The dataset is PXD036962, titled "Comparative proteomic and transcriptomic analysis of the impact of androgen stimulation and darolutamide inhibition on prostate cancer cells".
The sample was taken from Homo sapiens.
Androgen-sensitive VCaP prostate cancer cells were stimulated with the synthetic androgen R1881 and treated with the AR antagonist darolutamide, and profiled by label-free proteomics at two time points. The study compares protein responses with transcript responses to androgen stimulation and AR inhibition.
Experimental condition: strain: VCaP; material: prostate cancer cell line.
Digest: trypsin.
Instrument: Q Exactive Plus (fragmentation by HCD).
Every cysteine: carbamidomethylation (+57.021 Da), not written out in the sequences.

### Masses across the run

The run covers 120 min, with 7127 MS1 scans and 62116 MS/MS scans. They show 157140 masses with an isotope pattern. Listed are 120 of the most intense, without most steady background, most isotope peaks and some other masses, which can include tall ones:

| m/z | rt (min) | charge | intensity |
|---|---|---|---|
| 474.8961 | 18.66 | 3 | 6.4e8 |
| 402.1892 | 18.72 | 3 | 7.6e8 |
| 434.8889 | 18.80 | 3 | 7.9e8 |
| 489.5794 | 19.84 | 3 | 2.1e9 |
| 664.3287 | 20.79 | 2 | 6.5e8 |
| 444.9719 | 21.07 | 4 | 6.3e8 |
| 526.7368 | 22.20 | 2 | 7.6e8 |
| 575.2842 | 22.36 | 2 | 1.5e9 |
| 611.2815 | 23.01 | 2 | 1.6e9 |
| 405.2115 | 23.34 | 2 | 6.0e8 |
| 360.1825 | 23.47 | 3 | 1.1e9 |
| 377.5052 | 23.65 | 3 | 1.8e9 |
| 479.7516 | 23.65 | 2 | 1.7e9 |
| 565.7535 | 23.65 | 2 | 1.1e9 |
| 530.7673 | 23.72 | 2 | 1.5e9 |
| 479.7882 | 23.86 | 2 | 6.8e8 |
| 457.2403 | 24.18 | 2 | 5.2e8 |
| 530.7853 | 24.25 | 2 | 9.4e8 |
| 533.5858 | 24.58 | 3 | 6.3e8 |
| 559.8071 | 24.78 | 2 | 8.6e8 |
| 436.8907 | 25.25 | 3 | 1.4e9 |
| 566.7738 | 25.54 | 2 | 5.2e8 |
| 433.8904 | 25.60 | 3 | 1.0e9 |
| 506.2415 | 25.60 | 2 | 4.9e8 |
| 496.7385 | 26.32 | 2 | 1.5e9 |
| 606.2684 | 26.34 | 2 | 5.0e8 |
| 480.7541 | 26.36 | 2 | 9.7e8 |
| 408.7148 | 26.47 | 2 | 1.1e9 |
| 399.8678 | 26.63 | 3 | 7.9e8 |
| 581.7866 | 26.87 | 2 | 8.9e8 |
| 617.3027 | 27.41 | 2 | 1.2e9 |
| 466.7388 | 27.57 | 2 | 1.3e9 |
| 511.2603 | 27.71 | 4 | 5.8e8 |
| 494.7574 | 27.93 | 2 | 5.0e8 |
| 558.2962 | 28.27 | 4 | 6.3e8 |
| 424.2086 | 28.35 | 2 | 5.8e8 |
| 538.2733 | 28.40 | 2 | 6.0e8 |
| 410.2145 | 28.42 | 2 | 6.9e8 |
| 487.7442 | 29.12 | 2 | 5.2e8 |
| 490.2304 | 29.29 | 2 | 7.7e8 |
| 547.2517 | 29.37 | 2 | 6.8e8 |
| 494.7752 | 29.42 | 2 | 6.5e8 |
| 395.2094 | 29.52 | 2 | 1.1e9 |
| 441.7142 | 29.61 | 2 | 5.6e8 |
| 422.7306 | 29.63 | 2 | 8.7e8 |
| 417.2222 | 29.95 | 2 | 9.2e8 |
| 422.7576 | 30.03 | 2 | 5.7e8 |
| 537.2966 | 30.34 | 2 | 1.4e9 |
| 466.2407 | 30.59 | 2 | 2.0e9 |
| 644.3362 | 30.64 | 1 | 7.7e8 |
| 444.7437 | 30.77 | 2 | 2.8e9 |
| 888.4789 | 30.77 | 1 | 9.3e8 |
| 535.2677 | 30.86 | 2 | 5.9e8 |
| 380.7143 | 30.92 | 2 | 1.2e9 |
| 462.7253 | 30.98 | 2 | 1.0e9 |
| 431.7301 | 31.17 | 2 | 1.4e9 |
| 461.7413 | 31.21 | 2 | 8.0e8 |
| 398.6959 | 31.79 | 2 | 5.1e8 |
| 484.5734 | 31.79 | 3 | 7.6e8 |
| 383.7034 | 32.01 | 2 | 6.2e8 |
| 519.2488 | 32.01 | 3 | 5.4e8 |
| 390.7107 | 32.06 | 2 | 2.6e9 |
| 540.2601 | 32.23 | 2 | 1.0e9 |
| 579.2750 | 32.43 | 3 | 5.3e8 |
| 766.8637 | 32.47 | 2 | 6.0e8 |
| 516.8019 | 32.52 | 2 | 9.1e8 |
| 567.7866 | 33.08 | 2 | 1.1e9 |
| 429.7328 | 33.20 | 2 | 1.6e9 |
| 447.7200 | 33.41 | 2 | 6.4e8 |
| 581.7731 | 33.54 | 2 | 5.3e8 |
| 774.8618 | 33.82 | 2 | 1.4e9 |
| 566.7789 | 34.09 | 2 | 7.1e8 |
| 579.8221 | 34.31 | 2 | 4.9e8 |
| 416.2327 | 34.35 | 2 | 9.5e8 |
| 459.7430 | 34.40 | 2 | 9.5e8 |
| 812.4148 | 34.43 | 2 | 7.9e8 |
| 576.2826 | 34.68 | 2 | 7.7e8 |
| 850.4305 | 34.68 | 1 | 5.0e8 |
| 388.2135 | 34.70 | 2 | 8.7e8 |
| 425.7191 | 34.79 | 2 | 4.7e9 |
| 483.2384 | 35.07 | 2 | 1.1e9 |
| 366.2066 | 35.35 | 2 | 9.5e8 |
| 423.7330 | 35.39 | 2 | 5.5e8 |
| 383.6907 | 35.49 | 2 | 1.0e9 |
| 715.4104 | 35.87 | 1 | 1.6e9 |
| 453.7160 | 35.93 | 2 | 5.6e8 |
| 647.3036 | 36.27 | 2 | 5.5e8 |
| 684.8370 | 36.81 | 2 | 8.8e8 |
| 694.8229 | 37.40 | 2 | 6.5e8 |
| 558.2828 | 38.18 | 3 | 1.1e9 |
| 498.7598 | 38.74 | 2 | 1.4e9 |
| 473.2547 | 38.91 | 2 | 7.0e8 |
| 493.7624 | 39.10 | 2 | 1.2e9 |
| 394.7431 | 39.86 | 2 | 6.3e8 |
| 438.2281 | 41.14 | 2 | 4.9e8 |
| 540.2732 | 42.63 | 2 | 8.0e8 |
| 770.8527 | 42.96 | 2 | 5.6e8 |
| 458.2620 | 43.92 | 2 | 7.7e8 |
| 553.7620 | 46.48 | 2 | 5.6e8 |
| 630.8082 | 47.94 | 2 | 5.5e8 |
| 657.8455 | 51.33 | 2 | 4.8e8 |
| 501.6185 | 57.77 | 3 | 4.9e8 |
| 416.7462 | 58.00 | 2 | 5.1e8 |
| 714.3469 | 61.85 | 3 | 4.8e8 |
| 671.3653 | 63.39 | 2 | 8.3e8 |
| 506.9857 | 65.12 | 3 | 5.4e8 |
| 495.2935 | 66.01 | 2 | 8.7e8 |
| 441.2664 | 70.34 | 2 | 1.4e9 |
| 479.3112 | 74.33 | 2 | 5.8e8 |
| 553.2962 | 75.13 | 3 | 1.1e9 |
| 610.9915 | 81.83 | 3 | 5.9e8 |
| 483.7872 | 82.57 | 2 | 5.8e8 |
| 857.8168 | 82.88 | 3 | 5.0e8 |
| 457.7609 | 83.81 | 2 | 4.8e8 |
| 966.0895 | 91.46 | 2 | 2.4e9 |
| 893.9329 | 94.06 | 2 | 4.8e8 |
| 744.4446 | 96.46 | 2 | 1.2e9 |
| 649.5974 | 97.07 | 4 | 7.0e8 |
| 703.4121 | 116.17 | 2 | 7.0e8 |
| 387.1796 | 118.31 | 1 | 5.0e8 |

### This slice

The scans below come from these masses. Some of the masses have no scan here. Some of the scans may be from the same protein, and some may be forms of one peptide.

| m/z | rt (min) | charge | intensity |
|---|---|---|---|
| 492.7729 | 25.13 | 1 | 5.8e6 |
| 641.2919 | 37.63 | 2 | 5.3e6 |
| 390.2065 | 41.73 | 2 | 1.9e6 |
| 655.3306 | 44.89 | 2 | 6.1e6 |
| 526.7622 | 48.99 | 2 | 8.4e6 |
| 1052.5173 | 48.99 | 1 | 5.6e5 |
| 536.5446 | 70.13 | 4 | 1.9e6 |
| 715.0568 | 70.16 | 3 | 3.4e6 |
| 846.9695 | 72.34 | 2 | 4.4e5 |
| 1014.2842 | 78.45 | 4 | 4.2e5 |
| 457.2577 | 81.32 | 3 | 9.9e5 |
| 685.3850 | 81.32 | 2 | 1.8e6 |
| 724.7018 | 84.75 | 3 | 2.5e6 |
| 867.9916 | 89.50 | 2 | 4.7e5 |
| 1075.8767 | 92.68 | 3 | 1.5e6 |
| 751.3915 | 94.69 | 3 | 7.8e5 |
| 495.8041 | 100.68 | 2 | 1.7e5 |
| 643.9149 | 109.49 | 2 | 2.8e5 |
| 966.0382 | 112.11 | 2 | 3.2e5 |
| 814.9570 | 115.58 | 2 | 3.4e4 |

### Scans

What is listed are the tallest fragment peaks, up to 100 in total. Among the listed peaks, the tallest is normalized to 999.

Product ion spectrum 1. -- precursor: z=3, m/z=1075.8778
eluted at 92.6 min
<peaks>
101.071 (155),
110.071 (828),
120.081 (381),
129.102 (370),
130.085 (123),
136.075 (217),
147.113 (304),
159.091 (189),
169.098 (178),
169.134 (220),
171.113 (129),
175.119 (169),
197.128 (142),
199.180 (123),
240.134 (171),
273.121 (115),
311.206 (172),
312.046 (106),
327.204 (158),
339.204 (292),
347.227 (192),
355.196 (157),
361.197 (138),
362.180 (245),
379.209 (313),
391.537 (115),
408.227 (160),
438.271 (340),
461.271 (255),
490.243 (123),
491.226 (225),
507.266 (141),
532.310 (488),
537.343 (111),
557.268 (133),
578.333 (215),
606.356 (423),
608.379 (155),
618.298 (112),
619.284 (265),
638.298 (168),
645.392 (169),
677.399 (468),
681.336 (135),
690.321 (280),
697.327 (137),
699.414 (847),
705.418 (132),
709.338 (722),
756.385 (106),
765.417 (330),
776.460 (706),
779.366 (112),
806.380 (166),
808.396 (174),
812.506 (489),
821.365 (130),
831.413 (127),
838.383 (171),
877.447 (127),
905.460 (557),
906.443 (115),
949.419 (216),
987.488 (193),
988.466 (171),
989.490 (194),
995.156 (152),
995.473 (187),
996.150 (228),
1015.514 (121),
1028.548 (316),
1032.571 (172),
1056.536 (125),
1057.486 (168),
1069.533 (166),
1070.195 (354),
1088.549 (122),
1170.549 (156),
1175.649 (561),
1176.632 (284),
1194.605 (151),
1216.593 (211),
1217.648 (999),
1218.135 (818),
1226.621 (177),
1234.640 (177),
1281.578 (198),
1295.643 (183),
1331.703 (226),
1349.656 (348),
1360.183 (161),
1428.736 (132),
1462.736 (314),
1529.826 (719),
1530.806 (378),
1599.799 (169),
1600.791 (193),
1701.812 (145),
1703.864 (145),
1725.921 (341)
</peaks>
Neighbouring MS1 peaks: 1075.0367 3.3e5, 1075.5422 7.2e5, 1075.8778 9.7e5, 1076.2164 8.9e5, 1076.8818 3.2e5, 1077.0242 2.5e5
First choice: QLHEQAMQFGQLLTHLDTTQQMIANSLK at M+1 [about even, 40%] / QLHEQAMQFGQ[Deamidated]LLTHLDTTQQMIANSLK [less likely, 35%] / QLHEQAMQ[Deamidated]FGQLLTHLDTTQQMIANSLK [less likely, 10%]
Identified fragments (best match): 101.071 a1; 110.071 H immonium; 120.081 F immonium; 129.102 y1-H2O; 130.085 y1-NH3; 147.113 y1; 273.121 int. ANS; 347.227 y3; 361.197 b3-H2O; 362.180 b3-NH3; 379.209 b3; 461.271 y4; 490.243 b4-H2O; 491.226 b4-NH3; 532.310 y5; 557.268 b9(2+); 618.298 b5-H2O; 619.284 b5-NH3; 645.392 y6; 690.321 b6-NH3; 697.327 b12-H2O(2+); 821.365 b7-NH3; 838.383 b7; 949.419 b8-NH3; 987.488 b17-NH3(2+); 995.156 y26(3+); 1015.514 y9-NH3; 1032.571 y9; 1069.533 precursor-H2O(3+); 1088.549 b19-NH3(2+); 1170.549 b10; 1216.593 b21-NH3(2+); 1234.640 y11; 1281.578 b11-NH3; 1349.656 y12; 1462.736 y13; 1599.799 y14; 1600.791 y14 iso1

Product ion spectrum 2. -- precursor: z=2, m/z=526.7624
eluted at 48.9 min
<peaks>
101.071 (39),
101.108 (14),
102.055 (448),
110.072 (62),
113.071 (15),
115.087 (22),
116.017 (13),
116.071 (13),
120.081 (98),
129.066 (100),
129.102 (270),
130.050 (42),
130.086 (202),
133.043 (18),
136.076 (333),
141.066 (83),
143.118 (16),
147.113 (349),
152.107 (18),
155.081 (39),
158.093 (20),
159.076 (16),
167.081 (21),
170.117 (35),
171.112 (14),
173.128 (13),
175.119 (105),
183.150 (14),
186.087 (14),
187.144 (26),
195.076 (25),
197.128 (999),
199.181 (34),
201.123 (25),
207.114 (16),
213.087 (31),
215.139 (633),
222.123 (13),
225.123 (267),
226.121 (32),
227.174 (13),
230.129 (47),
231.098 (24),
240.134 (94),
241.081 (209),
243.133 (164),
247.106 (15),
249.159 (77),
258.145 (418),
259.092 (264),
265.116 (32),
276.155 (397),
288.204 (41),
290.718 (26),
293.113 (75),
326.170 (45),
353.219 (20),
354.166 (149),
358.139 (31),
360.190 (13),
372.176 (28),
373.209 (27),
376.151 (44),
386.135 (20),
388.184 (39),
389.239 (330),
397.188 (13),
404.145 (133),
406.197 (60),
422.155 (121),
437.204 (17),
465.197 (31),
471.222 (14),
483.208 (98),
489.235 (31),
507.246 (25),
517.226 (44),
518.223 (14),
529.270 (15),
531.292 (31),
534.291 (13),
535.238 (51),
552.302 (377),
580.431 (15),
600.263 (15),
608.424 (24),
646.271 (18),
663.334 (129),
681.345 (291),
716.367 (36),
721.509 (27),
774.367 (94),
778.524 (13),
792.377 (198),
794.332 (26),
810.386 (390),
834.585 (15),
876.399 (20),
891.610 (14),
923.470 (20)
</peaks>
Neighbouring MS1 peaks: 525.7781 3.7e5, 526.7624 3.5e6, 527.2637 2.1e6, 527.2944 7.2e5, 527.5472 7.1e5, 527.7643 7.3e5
First choice: ELEEYLEK [almost certain, 99%]
Identified fragments: 101.108 K immonium; 102.055 a1; 129.102 y1-H2O; 130.086 y1-NH3; 136.076 Y immonium; 147.113 y1; 215.139 a2; 225.123 b2-H2O; 231.098 int. EE-CO; 241.081 int. EE-H2O; 243.133 b2; 258.145 y2-H2O; 259.092 int. EE; 265.116 int. EY-CO; 276.155 y2; 293.113 int. EY; 354.166 b3-H2O; 372.176 b3; 388.184 int. EYL-H2O; 389.239 y3; 397.188 y6-NH3(2+); 404.145 int. EEY-H2O; 406.197 int. EYL; 422.155 int. EEY; 483.208 b4-H2O; 534.291 y4-H2O; 535.238 int. LEEY; 552.302 y4; 646.271 b5-H2O; 663.334 y5-H2O; 681.345 y5; 792.377 y6-H2O; 810.386 y6; 923.470 y7

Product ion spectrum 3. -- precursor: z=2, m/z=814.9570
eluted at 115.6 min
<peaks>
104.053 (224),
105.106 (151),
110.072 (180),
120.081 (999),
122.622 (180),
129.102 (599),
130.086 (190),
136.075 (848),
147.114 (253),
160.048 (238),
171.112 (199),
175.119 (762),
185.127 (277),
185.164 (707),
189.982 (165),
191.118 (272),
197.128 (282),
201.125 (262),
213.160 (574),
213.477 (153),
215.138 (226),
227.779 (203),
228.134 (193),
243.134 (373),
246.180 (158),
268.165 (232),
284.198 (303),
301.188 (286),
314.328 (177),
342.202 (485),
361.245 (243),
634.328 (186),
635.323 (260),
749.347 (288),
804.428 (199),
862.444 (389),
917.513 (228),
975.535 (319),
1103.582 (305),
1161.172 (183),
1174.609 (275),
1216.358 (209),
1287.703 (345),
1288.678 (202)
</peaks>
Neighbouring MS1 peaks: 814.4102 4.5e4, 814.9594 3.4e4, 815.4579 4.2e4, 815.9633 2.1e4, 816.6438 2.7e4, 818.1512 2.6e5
First choice: VLELAQLLDQIW[Dioxidation]R [highly likely, 85%]
Identified fragments: 175.119 y1; 185.164 a2; 213.160 b2; 342.202 b3; 634.328 y4; 749.347 y5; 862.444 y6; 975.535 y7; 1103.582 y8; 1174.609 y9; 1287.703 y10

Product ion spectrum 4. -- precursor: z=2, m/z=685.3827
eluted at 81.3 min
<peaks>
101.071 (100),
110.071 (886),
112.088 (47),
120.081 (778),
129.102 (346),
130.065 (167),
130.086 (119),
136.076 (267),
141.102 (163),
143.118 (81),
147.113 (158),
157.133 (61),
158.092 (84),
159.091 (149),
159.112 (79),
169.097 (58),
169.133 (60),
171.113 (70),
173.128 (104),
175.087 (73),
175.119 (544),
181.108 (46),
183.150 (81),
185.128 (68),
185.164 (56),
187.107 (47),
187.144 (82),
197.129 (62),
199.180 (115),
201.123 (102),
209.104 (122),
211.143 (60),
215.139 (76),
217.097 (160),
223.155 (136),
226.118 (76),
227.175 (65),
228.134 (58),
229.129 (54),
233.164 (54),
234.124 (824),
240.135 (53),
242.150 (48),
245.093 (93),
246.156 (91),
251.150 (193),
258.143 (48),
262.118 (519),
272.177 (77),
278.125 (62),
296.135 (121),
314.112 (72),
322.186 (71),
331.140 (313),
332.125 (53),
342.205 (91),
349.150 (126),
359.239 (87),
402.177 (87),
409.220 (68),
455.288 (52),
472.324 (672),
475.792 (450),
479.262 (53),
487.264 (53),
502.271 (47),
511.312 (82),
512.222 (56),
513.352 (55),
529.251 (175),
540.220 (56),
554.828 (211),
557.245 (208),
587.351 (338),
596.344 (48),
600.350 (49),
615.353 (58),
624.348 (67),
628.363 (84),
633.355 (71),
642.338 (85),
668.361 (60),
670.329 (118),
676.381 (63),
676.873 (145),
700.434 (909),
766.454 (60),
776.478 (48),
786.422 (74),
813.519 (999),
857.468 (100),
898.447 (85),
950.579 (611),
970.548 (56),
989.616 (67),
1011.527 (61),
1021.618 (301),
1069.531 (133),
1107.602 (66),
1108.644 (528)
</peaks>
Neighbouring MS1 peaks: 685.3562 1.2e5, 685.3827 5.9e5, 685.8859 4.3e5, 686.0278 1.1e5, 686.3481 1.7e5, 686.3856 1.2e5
First choice: NFSAHLLDLLAR [almost certain, 99%]
Identified fragments: 110.071 H immonium; 112.088 R-NH3 immonium; 120.081 F immonium; 157.133 int. LA-CO; 158.092 y1-NH3; 175.119 y1; 181.108 int. AH-CO; 185.128 int. LA; 199.180 int. LL-CO; 209.104 int. AH; 223.155 int. HL-CO; 227.175 int. LL; 229.129 y2-NH3; 234.124 a2; 245.093 b2-NH3; 246.156 y2; 251.150 int. HL; 262.118 b2; 278.125 int. SAH-H2O; 296.135 int. SAH; 322.186 int. AHL; 331.140 b3-H2O; 332.125 b3-NH3; 342.205 y6-NH3(2+); 349.150 b3; 359.239 y3; 402.177 b4-H2O; 409.220 int. SAHL; 455.288 int. LLDL; 472.324 y4; 475.792 y8(2+); 479.262 int. HLLD; 511.312 y9(2+); 529.251 a5; 540.220 b5-NH3; 554.828 y10(2+); 557.245 b5; 587.351 y5; 628.363 y11(2+); 642.338 a6; 670.329 b6; 676.381 precursor-H2O(2+); 676.873 precursor-NH3(2+); 700.434 y6; 813.519 y7; 898.447 b8; 950.579 y8; 1011.527 b9; 1021.618 y9; 1108.644 y10

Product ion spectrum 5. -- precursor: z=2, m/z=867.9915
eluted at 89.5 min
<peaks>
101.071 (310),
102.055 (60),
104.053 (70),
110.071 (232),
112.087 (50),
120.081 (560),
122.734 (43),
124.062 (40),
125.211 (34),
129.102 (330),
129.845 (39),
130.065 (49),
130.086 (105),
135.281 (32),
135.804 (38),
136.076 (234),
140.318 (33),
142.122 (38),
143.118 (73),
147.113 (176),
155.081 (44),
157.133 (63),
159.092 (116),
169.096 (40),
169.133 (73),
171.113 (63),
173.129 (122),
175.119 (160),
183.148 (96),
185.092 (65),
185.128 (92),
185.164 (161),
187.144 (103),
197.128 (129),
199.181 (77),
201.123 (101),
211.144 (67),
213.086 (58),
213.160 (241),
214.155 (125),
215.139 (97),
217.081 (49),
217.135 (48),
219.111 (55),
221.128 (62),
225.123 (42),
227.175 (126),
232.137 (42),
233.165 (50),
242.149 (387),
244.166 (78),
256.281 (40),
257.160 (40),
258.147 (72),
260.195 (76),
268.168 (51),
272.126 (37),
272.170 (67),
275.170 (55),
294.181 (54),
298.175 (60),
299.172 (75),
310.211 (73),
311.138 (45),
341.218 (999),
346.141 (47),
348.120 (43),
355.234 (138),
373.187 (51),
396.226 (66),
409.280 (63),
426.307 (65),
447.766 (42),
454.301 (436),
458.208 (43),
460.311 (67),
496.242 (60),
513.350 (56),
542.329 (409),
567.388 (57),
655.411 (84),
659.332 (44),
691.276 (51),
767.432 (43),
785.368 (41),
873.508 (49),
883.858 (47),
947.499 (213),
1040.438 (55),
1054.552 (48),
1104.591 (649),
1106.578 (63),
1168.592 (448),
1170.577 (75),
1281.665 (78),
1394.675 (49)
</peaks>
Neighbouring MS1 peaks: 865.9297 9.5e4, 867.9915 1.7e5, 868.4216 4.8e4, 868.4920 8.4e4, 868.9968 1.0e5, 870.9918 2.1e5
First choice: VLQIIPESM[Oxidation]FTSLLK [almost certain, 99%]
Identified fragments: 101.071 Q immonium; 102.055 E immonium; 104.053 M immonium; 120.081 F immonium; 129.102 y1-H2O; 130.086 y1-NH3; 147.113 y1; 185.164 a2; 213.160 b2; 260.195 y2; 341.218 b3; 355.234 int. LQI; 426.307 a4; 454.301 b4; 460.311 y4; 567.388 b5; 1104.591 y10-CH4SO; 1168.592 y10; 1281.665 y11

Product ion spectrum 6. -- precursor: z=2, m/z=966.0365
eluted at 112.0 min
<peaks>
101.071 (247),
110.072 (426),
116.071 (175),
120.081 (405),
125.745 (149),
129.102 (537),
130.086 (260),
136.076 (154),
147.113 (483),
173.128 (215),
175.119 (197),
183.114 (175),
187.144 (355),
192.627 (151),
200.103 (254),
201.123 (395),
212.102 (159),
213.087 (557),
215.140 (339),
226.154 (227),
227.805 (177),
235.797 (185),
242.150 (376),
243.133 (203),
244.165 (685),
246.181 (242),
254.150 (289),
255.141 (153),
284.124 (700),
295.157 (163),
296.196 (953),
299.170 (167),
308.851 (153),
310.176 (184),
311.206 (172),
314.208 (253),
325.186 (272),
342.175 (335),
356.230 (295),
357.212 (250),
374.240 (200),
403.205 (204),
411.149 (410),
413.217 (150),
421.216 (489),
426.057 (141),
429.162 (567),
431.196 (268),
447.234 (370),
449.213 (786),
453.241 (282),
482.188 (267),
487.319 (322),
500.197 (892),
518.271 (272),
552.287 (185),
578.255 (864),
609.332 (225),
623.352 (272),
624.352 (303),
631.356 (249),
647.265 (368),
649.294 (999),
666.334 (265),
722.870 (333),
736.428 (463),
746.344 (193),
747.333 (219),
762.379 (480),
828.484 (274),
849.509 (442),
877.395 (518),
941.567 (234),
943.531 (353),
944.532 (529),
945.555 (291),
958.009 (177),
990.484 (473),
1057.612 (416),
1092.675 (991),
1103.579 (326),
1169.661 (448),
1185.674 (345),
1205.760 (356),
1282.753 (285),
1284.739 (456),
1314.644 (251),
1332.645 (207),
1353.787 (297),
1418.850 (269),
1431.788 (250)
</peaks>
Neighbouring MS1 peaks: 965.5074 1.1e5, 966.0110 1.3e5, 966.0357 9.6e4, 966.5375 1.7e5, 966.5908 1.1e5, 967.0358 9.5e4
First choice: EIS[Dehydrated]HEAIDLINNLLQVK [more likely than not, 70%] / EISHE[Dehydrated]AIDLINNLLQVK [less likely, 10%] / E[Dehydrated]ISHEAIDLINNLLQVK [less likely, 5%]
These differ only in where the modification sits.
Identified fragments (best match): 101.071 Q immonium; 110.072 H immonium; 129.102 y1-H2O; 130.086 y1-NH3; 147.113 y1; 215.140 a2; 243.133 b2; 246.181 y2; 342.175 int. INN; 356.230 y3-H2O; 357.212 y3-NH3; 374.240 y3; 421.216 a4; 431.196 b4-H2O; 449.213 b4; 487.319 y4; 552.287 b10(2+); 578.255 b5; 649.294 b6; 666.334 b12(2+); 722.870 b13(2+); 762.379 b7; 828.484 y7; 877.395 b8; 941.567 y8; 990.484 b9; 1103.579 b10; 1282.753 y11; 1314.644 b12-NH3; 1353.787 y12

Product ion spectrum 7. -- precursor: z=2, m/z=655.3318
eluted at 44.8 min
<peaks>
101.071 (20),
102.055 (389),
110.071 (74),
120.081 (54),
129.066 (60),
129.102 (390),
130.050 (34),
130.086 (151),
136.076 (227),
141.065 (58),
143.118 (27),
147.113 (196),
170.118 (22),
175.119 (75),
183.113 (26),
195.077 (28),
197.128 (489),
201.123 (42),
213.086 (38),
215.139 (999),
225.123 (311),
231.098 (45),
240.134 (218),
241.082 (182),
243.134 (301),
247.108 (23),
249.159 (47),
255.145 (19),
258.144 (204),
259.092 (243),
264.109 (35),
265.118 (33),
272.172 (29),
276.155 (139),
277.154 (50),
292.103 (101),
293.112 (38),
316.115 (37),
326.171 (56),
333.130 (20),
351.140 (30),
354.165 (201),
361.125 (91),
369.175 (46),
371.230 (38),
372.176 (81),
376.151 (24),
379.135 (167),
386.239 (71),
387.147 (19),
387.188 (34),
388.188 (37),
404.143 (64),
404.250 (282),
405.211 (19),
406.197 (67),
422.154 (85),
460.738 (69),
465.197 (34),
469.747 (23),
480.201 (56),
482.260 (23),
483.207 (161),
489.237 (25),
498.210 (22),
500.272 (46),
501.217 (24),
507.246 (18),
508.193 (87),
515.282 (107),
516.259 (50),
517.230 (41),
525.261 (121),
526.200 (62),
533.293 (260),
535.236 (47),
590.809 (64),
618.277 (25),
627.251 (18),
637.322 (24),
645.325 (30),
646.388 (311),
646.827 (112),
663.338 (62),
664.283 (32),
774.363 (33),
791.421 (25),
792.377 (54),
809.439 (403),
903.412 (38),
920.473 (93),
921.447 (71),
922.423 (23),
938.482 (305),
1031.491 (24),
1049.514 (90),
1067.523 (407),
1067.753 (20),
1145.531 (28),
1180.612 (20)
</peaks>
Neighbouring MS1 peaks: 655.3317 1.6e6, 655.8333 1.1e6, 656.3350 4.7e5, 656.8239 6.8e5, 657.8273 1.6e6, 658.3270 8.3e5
Relative to scan 2, the neutral mass is about 257.14 Da heavier. The peaks in common include that scan's b2, b3, y1 and y2. Moved by the same mass: that scan's y4 to 809.439 (y6 here), y5 to 938.482 (y7 here), y6 to 1067.523 (y8 here), y7 to 1180.612 (y9 here).
First choice: ELEEYLEKEK [almost certain, 99%]
Identified fragments: 102.055 a1; 129.102 y1-H2O; 130.086 y1-NH3; 136.076 Y immonium; 147.113 y1; 215.139 a2; 225.123 b2-H2O; 231.098 int. EE-CO; 241.082 int. EE-H2O; 243.134 b2; 249.159 int. YL-CO; 258.144 y2-H2O; 259.092 int. EE; 265.118 int. EY-CO; 276.155 y2; 277.154 int. YL; 293.112 int. EY; 354.165 b3-H2O; 369.175 int. EKE-H2O; 371.230 int. LEK; 372.176 b3; 386.239 y3-H2O; 387.188 int. EKE; 388.188 int. EYL-H2O; 404.143 int. EEY-H2O; 404.250 y3; 406.197 int. EYL; 422.154 int. EEY; 460.738 y7-H2O(2+); 469.747 y7(2+); 483.207 b4-H2O; 500.272 int. LEKE; 501.217 b4; 515.282 y4-H2O; 525.261 y8-H2O(2+); 533.293 y4; 535.236 int. LEEY; 590.809 y9(2+); 664.283 b5; 809.439 y6; 920.473 y7-H2O; 921.447 y7-NH3; 938.482 y7; 1049.514 y8-H2O; 1067.523 y8; 1145.531 b9-H2O; 1180.612 y9

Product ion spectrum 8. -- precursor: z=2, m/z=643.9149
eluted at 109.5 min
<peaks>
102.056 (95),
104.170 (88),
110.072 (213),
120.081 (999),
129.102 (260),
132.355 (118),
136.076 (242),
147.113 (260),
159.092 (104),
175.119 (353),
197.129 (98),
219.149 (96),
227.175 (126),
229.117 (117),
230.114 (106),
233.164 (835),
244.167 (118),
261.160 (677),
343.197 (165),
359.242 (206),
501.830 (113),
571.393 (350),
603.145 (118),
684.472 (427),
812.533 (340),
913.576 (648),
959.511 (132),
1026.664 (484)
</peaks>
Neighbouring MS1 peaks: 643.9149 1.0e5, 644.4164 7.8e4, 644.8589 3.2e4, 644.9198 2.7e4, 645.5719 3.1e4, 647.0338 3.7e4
First choice: FLITQILVALR [almost certain, 99%]
Identified fragments: 120.081 F immonium; 175.119 y1; 227.175 int. LI; 230.114 int. TQ; 233.164 a2; 261.160 b2; 343.197 int. ITQ; 359.242 y3; 571.393 y5; 684.472 y6; 812.533 y7; 913.576 y8; 1026.664 y9

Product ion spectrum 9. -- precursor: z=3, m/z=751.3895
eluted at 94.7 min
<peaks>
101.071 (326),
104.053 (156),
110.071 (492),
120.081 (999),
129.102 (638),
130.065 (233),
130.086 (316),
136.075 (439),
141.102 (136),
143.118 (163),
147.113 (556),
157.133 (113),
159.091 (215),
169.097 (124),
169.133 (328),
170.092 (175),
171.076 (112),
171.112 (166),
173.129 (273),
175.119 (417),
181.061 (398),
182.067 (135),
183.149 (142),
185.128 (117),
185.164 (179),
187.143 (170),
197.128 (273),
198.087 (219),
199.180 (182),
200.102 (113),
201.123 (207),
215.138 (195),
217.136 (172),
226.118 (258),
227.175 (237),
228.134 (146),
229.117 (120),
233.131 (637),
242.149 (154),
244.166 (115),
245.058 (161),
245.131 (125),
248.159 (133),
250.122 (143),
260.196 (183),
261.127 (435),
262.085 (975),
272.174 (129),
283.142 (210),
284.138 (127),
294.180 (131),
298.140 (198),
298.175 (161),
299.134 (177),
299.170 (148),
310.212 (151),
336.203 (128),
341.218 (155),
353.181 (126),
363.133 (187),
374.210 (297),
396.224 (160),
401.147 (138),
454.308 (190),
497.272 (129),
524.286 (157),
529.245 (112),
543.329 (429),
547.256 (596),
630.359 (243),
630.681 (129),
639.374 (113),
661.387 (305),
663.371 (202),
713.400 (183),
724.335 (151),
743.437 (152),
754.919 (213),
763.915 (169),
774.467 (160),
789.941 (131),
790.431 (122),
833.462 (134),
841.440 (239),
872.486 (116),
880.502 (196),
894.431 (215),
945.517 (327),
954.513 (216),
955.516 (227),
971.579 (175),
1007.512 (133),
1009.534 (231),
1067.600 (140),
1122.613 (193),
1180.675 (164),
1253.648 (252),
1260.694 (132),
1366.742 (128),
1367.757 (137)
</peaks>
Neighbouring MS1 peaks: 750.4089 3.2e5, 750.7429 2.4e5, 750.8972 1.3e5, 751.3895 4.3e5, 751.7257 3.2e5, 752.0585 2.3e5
First choice: NM[Oxidation]TPQGLQIMIEHLSPWIK [almost certain, 99%]
Identified fragments: 101.071 Q immonium; 104.053 M immonium; 110.071 H immonium; 129.102 y1-H2O; 130.086 y1-NH3; 147.113 y1; 159.091 W immonium; 198.087 b2-CH4SO; 245.058 b2-NH3; 260.196 y2; 262.085 b2; 283.142 int. PQG; 298.175 int. LSP; 299.134 b3-CH4SO; 299.170 int. QGL; 363.133 b3; 396.224 int. PQGL; 543.329 y4; 630.359 y5; 630.681 y16(3+); 743.437 y6; 880.502 y7; 945.517 y16(2+); 1009.534 y8; 1122.613 y9; 1253.648 y10; 1366.742 y11; 1367.757 y11 iso1

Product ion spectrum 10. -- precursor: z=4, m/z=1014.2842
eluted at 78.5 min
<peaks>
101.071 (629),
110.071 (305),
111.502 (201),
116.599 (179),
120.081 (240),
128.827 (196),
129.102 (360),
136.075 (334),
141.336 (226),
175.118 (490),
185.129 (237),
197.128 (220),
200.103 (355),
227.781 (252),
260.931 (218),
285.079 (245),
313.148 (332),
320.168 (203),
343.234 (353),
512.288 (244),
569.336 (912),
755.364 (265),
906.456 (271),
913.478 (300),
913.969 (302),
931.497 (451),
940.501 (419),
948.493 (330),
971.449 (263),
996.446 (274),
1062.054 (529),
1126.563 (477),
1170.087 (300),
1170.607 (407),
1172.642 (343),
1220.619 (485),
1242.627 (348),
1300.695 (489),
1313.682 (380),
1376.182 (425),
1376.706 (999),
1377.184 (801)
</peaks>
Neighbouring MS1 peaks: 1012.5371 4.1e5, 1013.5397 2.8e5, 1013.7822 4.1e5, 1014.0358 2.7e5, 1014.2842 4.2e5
First choice: KITPTTTTSLGAQPSQTSQGLQAQLAQAFFHNQPPSLR at M+3 [about even, 50%] / KITPTTTTSLGAQPSQTSQ[Deamidated]GLQAQLAQAFFHNQPPSLR at M+2 [less likely, 30%]
The extra dalton could be deamidation or an isotope peak.
Identified fragments (best match): 101.071 Q immonium; 110.071 H immonium; 120.081 F immonium; 175.118 y1; 313.148 int. QPS; 343.234 b3; 569.336 y5; 913.478 b9-H2O; 931.497 b9; 948.493 y8; 1062.054 y19(2+); 1172.642 b12; 1242.627 y10; 1300.695 b13; 1313.682 y11; 1376.182 y25(2+)

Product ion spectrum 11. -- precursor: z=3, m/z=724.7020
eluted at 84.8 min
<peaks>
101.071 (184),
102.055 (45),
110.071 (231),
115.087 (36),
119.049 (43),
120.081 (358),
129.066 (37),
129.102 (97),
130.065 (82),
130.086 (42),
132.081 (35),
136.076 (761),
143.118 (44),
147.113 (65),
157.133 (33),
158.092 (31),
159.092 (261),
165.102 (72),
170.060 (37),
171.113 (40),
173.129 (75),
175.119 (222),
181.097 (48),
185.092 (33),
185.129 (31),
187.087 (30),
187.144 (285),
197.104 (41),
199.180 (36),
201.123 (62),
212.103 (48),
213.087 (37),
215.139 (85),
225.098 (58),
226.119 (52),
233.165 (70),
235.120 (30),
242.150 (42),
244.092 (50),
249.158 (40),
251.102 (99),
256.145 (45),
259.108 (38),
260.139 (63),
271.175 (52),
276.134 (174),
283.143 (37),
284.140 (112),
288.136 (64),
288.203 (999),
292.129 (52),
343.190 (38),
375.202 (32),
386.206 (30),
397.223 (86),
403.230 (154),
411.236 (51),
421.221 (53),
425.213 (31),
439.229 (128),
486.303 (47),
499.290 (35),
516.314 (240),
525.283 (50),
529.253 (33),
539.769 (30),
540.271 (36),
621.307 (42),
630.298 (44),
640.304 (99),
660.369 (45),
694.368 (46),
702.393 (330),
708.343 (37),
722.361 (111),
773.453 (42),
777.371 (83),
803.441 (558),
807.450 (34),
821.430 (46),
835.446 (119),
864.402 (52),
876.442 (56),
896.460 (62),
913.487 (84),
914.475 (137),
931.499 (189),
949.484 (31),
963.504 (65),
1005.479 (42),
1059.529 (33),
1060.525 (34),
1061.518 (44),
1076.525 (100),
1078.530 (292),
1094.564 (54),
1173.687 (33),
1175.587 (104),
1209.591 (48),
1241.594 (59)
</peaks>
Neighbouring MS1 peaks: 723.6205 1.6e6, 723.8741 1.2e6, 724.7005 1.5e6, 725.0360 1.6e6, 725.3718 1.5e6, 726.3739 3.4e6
First choice: TLSHPWLQDYQTWLDLR [almost certain, 99%]
Identified fragments: 101.071 Q immonium; 110.071 H immonium; 136.076 Y immonium; 158.092 y1-NH3; 159.092 W immonium; 173.129 int. LS-CO; 175.119 y1; 187.144 a2; 197.104 int. SH-CO; 201.123 int. LS; 215.139 b2; 225.098 int. SH; 235.120 int. HP; 242.150 int. LQ; 244.092 int. QD; 256.145 int. PW-CO; 260.139 int. TW-CO; 271.175 y2-NH3; 284.140 int. PW; 288.136 int. TW; 288.203 y2; 292.129 int. YQ; 343.190 y5-NH3(2+); 386.206 y3-NH3; 397.223 int. PWL; 403.230 y3; 411.236 a4; 421.221 b4-H2O; 439.229 b4; 499.290 y4-NH3; 516.314 y4; 525.283 int. PWLQ; 539.769 b9(2+); 540.271 b9(2+) iso1; 621.307 b10(2+); 640.304 int. PWLQD; 694.368 a6; 702.393 y5; 722.361 b6; 803.441 y6; 807.450 a7; 835.446 b7; 913.487 y7-H2O; 914.475 y7-NH3; 931.499 y7; 963.504 b8; 1060.525 b9-H2O; 1078.530 b9; 1094.564 y8; 1209.591 y9; 1241.594 b10

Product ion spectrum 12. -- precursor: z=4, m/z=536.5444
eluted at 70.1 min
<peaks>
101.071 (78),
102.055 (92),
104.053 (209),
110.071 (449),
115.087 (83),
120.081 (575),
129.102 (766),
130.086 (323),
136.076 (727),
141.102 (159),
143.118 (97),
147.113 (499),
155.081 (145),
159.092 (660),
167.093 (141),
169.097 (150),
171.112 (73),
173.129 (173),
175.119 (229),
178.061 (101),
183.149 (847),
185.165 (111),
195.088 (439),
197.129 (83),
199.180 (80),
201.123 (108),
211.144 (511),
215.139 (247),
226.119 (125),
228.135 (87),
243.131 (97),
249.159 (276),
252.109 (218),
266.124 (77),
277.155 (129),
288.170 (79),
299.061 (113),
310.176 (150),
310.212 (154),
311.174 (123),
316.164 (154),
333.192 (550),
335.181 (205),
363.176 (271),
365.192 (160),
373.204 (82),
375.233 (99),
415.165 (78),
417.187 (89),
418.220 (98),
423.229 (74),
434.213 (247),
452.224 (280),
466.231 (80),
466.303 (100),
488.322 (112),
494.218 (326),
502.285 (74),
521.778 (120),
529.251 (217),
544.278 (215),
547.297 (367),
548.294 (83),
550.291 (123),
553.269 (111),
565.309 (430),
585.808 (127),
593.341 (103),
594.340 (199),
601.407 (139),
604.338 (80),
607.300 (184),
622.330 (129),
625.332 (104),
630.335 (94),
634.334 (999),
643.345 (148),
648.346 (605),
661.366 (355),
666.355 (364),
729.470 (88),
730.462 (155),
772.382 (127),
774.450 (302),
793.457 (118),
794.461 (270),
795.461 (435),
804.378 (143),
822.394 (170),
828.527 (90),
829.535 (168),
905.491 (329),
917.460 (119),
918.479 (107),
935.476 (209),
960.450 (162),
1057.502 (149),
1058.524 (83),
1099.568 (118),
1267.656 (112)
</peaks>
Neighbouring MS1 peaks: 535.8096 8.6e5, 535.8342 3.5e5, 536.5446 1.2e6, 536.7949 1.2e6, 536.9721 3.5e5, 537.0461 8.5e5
First choice: GHGLSITPLPAGHMIGGTIWK [almost certain, 99%]
Identified fragments: 104.053 M immonium; 110.071 H immonium; 129.102 y1-H2O; 130.086 y1-NH3; 141.102 int. PA-CO; 143.118 int. GL-CO; 147.113 y1; 159.092 W immonium; 167.093 a2; 169.097 int. PA; 171.112 int. GL; 173.129 int. LS-CO; 183.149 int. PL-CO; 195.088 b2; 197.129 int. IT-H2O; 201.123 int. LS; 211.144 int. PL; 215.139 int. IT; 226.119 int. PAG; 228.135 int. IGG; 252.109 b3; 266.124 int. AGH; 316.164 y2-NH3; 333.192 y2; 363.176 int. PAGH; 365.192 b4; 373.204 b8-H2O(2+); 423.229 y12(3+); 434.213 b5-H2O; 452.224 b5; 494.218 int. PAGHM; 521.778 y9(2+); 547.297 b6-H2O; 550.291 y10(2+); 565.309 b6; 585.808 y11(2+); 607.300 int. PAGHMI; 625.332 y12-H2O(2+); 634.334 y12(2+); 648.346 b7-H2O; 661.366 y6; 666.355 b7; 774.450 y7; 905.491 y8; 1099.568 y10; 1267.656 y12

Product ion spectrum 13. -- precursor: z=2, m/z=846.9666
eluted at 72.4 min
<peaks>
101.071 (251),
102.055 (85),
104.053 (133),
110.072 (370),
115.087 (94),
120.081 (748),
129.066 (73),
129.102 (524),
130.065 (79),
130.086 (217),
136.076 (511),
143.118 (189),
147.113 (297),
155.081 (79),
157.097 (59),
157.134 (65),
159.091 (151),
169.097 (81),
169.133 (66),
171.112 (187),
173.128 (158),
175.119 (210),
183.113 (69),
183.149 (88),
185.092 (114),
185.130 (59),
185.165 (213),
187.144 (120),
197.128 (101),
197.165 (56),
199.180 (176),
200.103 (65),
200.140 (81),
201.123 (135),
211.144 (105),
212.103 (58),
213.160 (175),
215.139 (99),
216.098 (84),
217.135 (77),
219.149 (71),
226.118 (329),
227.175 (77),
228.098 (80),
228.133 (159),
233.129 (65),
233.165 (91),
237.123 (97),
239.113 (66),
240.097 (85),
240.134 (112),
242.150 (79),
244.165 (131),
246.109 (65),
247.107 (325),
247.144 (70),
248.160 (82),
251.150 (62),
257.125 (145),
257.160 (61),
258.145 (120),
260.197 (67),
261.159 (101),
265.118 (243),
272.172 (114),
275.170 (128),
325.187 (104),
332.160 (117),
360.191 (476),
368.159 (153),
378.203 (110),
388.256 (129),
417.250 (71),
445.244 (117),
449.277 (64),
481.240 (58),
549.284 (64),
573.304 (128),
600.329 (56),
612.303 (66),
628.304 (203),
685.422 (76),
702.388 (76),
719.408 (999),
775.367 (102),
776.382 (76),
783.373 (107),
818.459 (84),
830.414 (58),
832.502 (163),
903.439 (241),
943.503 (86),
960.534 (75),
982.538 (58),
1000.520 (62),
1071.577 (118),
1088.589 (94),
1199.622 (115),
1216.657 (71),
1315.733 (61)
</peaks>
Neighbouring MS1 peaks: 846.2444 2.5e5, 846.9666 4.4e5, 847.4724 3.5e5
First choice: YTIVQQQIPSFLQK [almost certain, 99%]
Identified fragments: 101.071 Q immonium; 120.081 F immonium; 129.102 y1-H2O; 130.086 y1-NH3; 136.076 Y immonium; 147.113 y1; 237.123 a2; 247.107 b2-H2O; 257.160 y2-H2O; 258.145 y2-NH3; 265.118 b2; 275.170 y2; 332.160 int. PSF; 360.191 b3-H2O; 378.203 b3; 388.256 y3; 445.244 int. IPSF; 573.304 int. PSFLQ; 600.329 y10-NH3(2+); 702.388 y6-NH3; 719.408 y6; 832.502 y7; 960.534 y8; 1071.577 b9; 1088.589 y9; 1199.622 y10-NH3; 1216.657 y10; 1315.733 y11

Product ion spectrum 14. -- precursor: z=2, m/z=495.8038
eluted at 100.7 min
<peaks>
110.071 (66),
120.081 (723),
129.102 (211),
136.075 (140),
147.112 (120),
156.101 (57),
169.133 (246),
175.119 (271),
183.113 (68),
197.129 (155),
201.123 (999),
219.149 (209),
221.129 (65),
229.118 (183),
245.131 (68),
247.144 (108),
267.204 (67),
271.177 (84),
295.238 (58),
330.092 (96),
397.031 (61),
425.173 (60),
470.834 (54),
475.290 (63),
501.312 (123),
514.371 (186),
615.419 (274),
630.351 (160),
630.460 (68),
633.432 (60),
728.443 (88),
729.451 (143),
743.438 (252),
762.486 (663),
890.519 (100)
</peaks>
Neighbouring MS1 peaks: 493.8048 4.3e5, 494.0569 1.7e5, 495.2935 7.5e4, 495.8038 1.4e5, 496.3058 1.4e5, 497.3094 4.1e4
First choice: DIFTLLLR [highly likely, 95%]
Identified fragments: 120.081 F immonium; 175.119 y1; 201.123 a2; 229.118 b2; 271.177 y2-NH3; 475.290 int. IFTL; 514.371 y4; 615.419 y5; 762.486 y6

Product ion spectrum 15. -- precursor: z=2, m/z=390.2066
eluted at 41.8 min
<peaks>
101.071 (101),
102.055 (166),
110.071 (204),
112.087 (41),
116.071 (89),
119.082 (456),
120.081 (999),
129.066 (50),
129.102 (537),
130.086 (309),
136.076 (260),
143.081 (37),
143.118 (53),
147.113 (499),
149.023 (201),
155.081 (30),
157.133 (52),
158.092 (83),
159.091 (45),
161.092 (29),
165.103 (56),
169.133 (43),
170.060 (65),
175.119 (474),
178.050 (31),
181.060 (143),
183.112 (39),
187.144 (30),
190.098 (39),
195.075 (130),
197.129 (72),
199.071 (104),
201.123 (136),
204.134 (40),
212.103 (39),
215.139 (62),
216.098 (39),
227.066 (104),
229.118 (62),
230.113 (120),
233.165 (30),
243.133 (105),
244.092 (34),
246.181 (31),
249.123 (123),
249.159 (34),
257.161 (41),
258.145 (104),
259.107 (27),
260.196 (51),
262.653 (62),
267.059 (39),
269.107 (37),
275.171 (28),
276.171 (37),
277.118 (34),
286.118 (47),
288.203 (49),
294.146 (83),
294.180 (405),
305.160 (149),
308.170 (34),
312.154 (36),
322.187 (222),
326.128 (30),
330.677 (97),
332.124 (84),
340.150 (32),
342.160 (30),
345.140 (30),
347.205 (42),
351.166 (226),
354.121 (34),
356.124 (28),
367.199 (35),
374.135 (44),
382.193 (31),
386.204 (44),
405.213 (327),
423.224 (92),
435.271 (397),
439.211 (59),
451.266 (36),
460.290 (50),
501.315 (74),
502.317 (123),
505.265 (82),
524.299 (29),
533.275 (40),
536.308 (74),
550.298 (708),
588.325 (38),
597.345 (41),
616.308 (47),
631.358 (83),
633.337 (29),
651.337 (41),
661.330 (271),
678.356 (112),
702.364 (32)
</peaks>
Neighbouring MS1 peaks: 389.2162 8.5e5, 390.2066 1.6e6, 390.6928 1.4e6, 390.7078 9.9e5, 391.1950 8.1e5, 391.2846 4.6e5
First choice: TYPAATR [about even, 60%]
Identified fragments: 112.087 R-NH3 immonium; 136.076 Y immonium; 158.092 y1-NH3; 175.119 y1; 276.171 y2; 330.677 y6-H2O(2+); 347.205 y3; 661.330 y6-NH3; 678.356 y6

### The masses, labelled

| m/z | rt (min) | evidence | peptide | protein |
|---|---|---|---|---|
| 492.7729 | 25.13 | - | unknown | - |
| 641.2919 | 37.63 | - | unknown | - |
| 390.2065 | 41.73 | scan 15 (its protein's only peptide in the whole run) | TYPAATR (uncertain) | PLCE1, if the peptide is right (rests on one peptide) |
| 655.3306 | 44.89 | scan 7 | ELEEYLEKEK | CPSF2 |
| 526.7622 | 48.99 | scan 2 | ELEEYLEK | CPSF2 |
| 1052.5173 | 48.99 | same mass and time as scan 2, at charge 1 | ELEEYLEK | CPSF2 |
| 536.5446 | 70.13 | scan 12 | GHGLSITPLPAGHMIGGTIWK | CPSF2 |
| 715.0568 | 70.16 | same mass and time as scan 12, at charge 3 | GHGLSITPLPAGHMIGGTIWK | CPSF2 |
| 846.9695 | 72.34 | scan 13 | YTIVQQQIPSFLQK | TUBGCP2 |
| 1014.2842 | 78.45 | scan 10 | KITPTTTTSLGAQPSQTSQGLQAQLAQAFFHNQPPSLR at M+3 (only a guess) | CDAN1, if the peptide is right |
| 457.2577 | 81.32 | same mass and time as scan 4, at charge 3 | NFSAHLLDLLAR | TUBGCP2 |
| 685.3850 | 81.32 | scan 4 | NFSAHLLDLLAR | TUBGCP2 |
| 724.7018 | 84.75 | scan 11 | TLSHPWLQDYQTWLDLR | PRKD1 |
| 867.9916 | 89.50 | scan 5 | VLQIIPESM[Oxidation]FTSLLK | WASHC5 |
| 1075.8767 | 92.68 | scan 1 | QLHEQAMQFGQLLTHLDTTQQMIANSLK at M+1 (modification uncertain) | DCTN2 |
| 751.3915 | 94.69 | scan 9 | NM[Oxidation]TPQGLQIMIEHLSPWIK | MROH1 |
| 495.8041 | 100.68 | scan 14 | DIFTLLLR | CDAN1 |
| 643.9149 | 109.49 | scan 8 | FLITQILVALR | PRKD1 (or a close relative) |
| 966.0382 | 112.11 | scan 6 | EIS[Dehydrated]HEAIDLINNLLQVK (site uncertain) | PRKD1 |
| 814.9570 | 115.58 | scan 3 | VLELAQLLDQIW[Dioxidation]R | CPSF2 |

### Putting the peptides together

- Scans 2, 3, 7 and 12: 4 peptides of Cleavage and polyadenylation specificity factor subunit 2 (CPSF2, Q9P2I0). These scans cover residues 141-161, 243-255 and 391-400 of its 782 residues.
- Scans 4 and 13: 2 peptides of Gamma-tubulin complex component 2 (TUBGCP2, Q9BSJ2). These scans cover residues 432-445 and 828-839 of its 902 residues.
- Scans 6, 8 and 11: 3 peptides of Serine/threonine-protein kinase D1 (PRKD1, Q15139). These scans cover residues 685-695, 807-823 and 833-849 of its 912 residues. 1 of the peptides could also come from a close relative.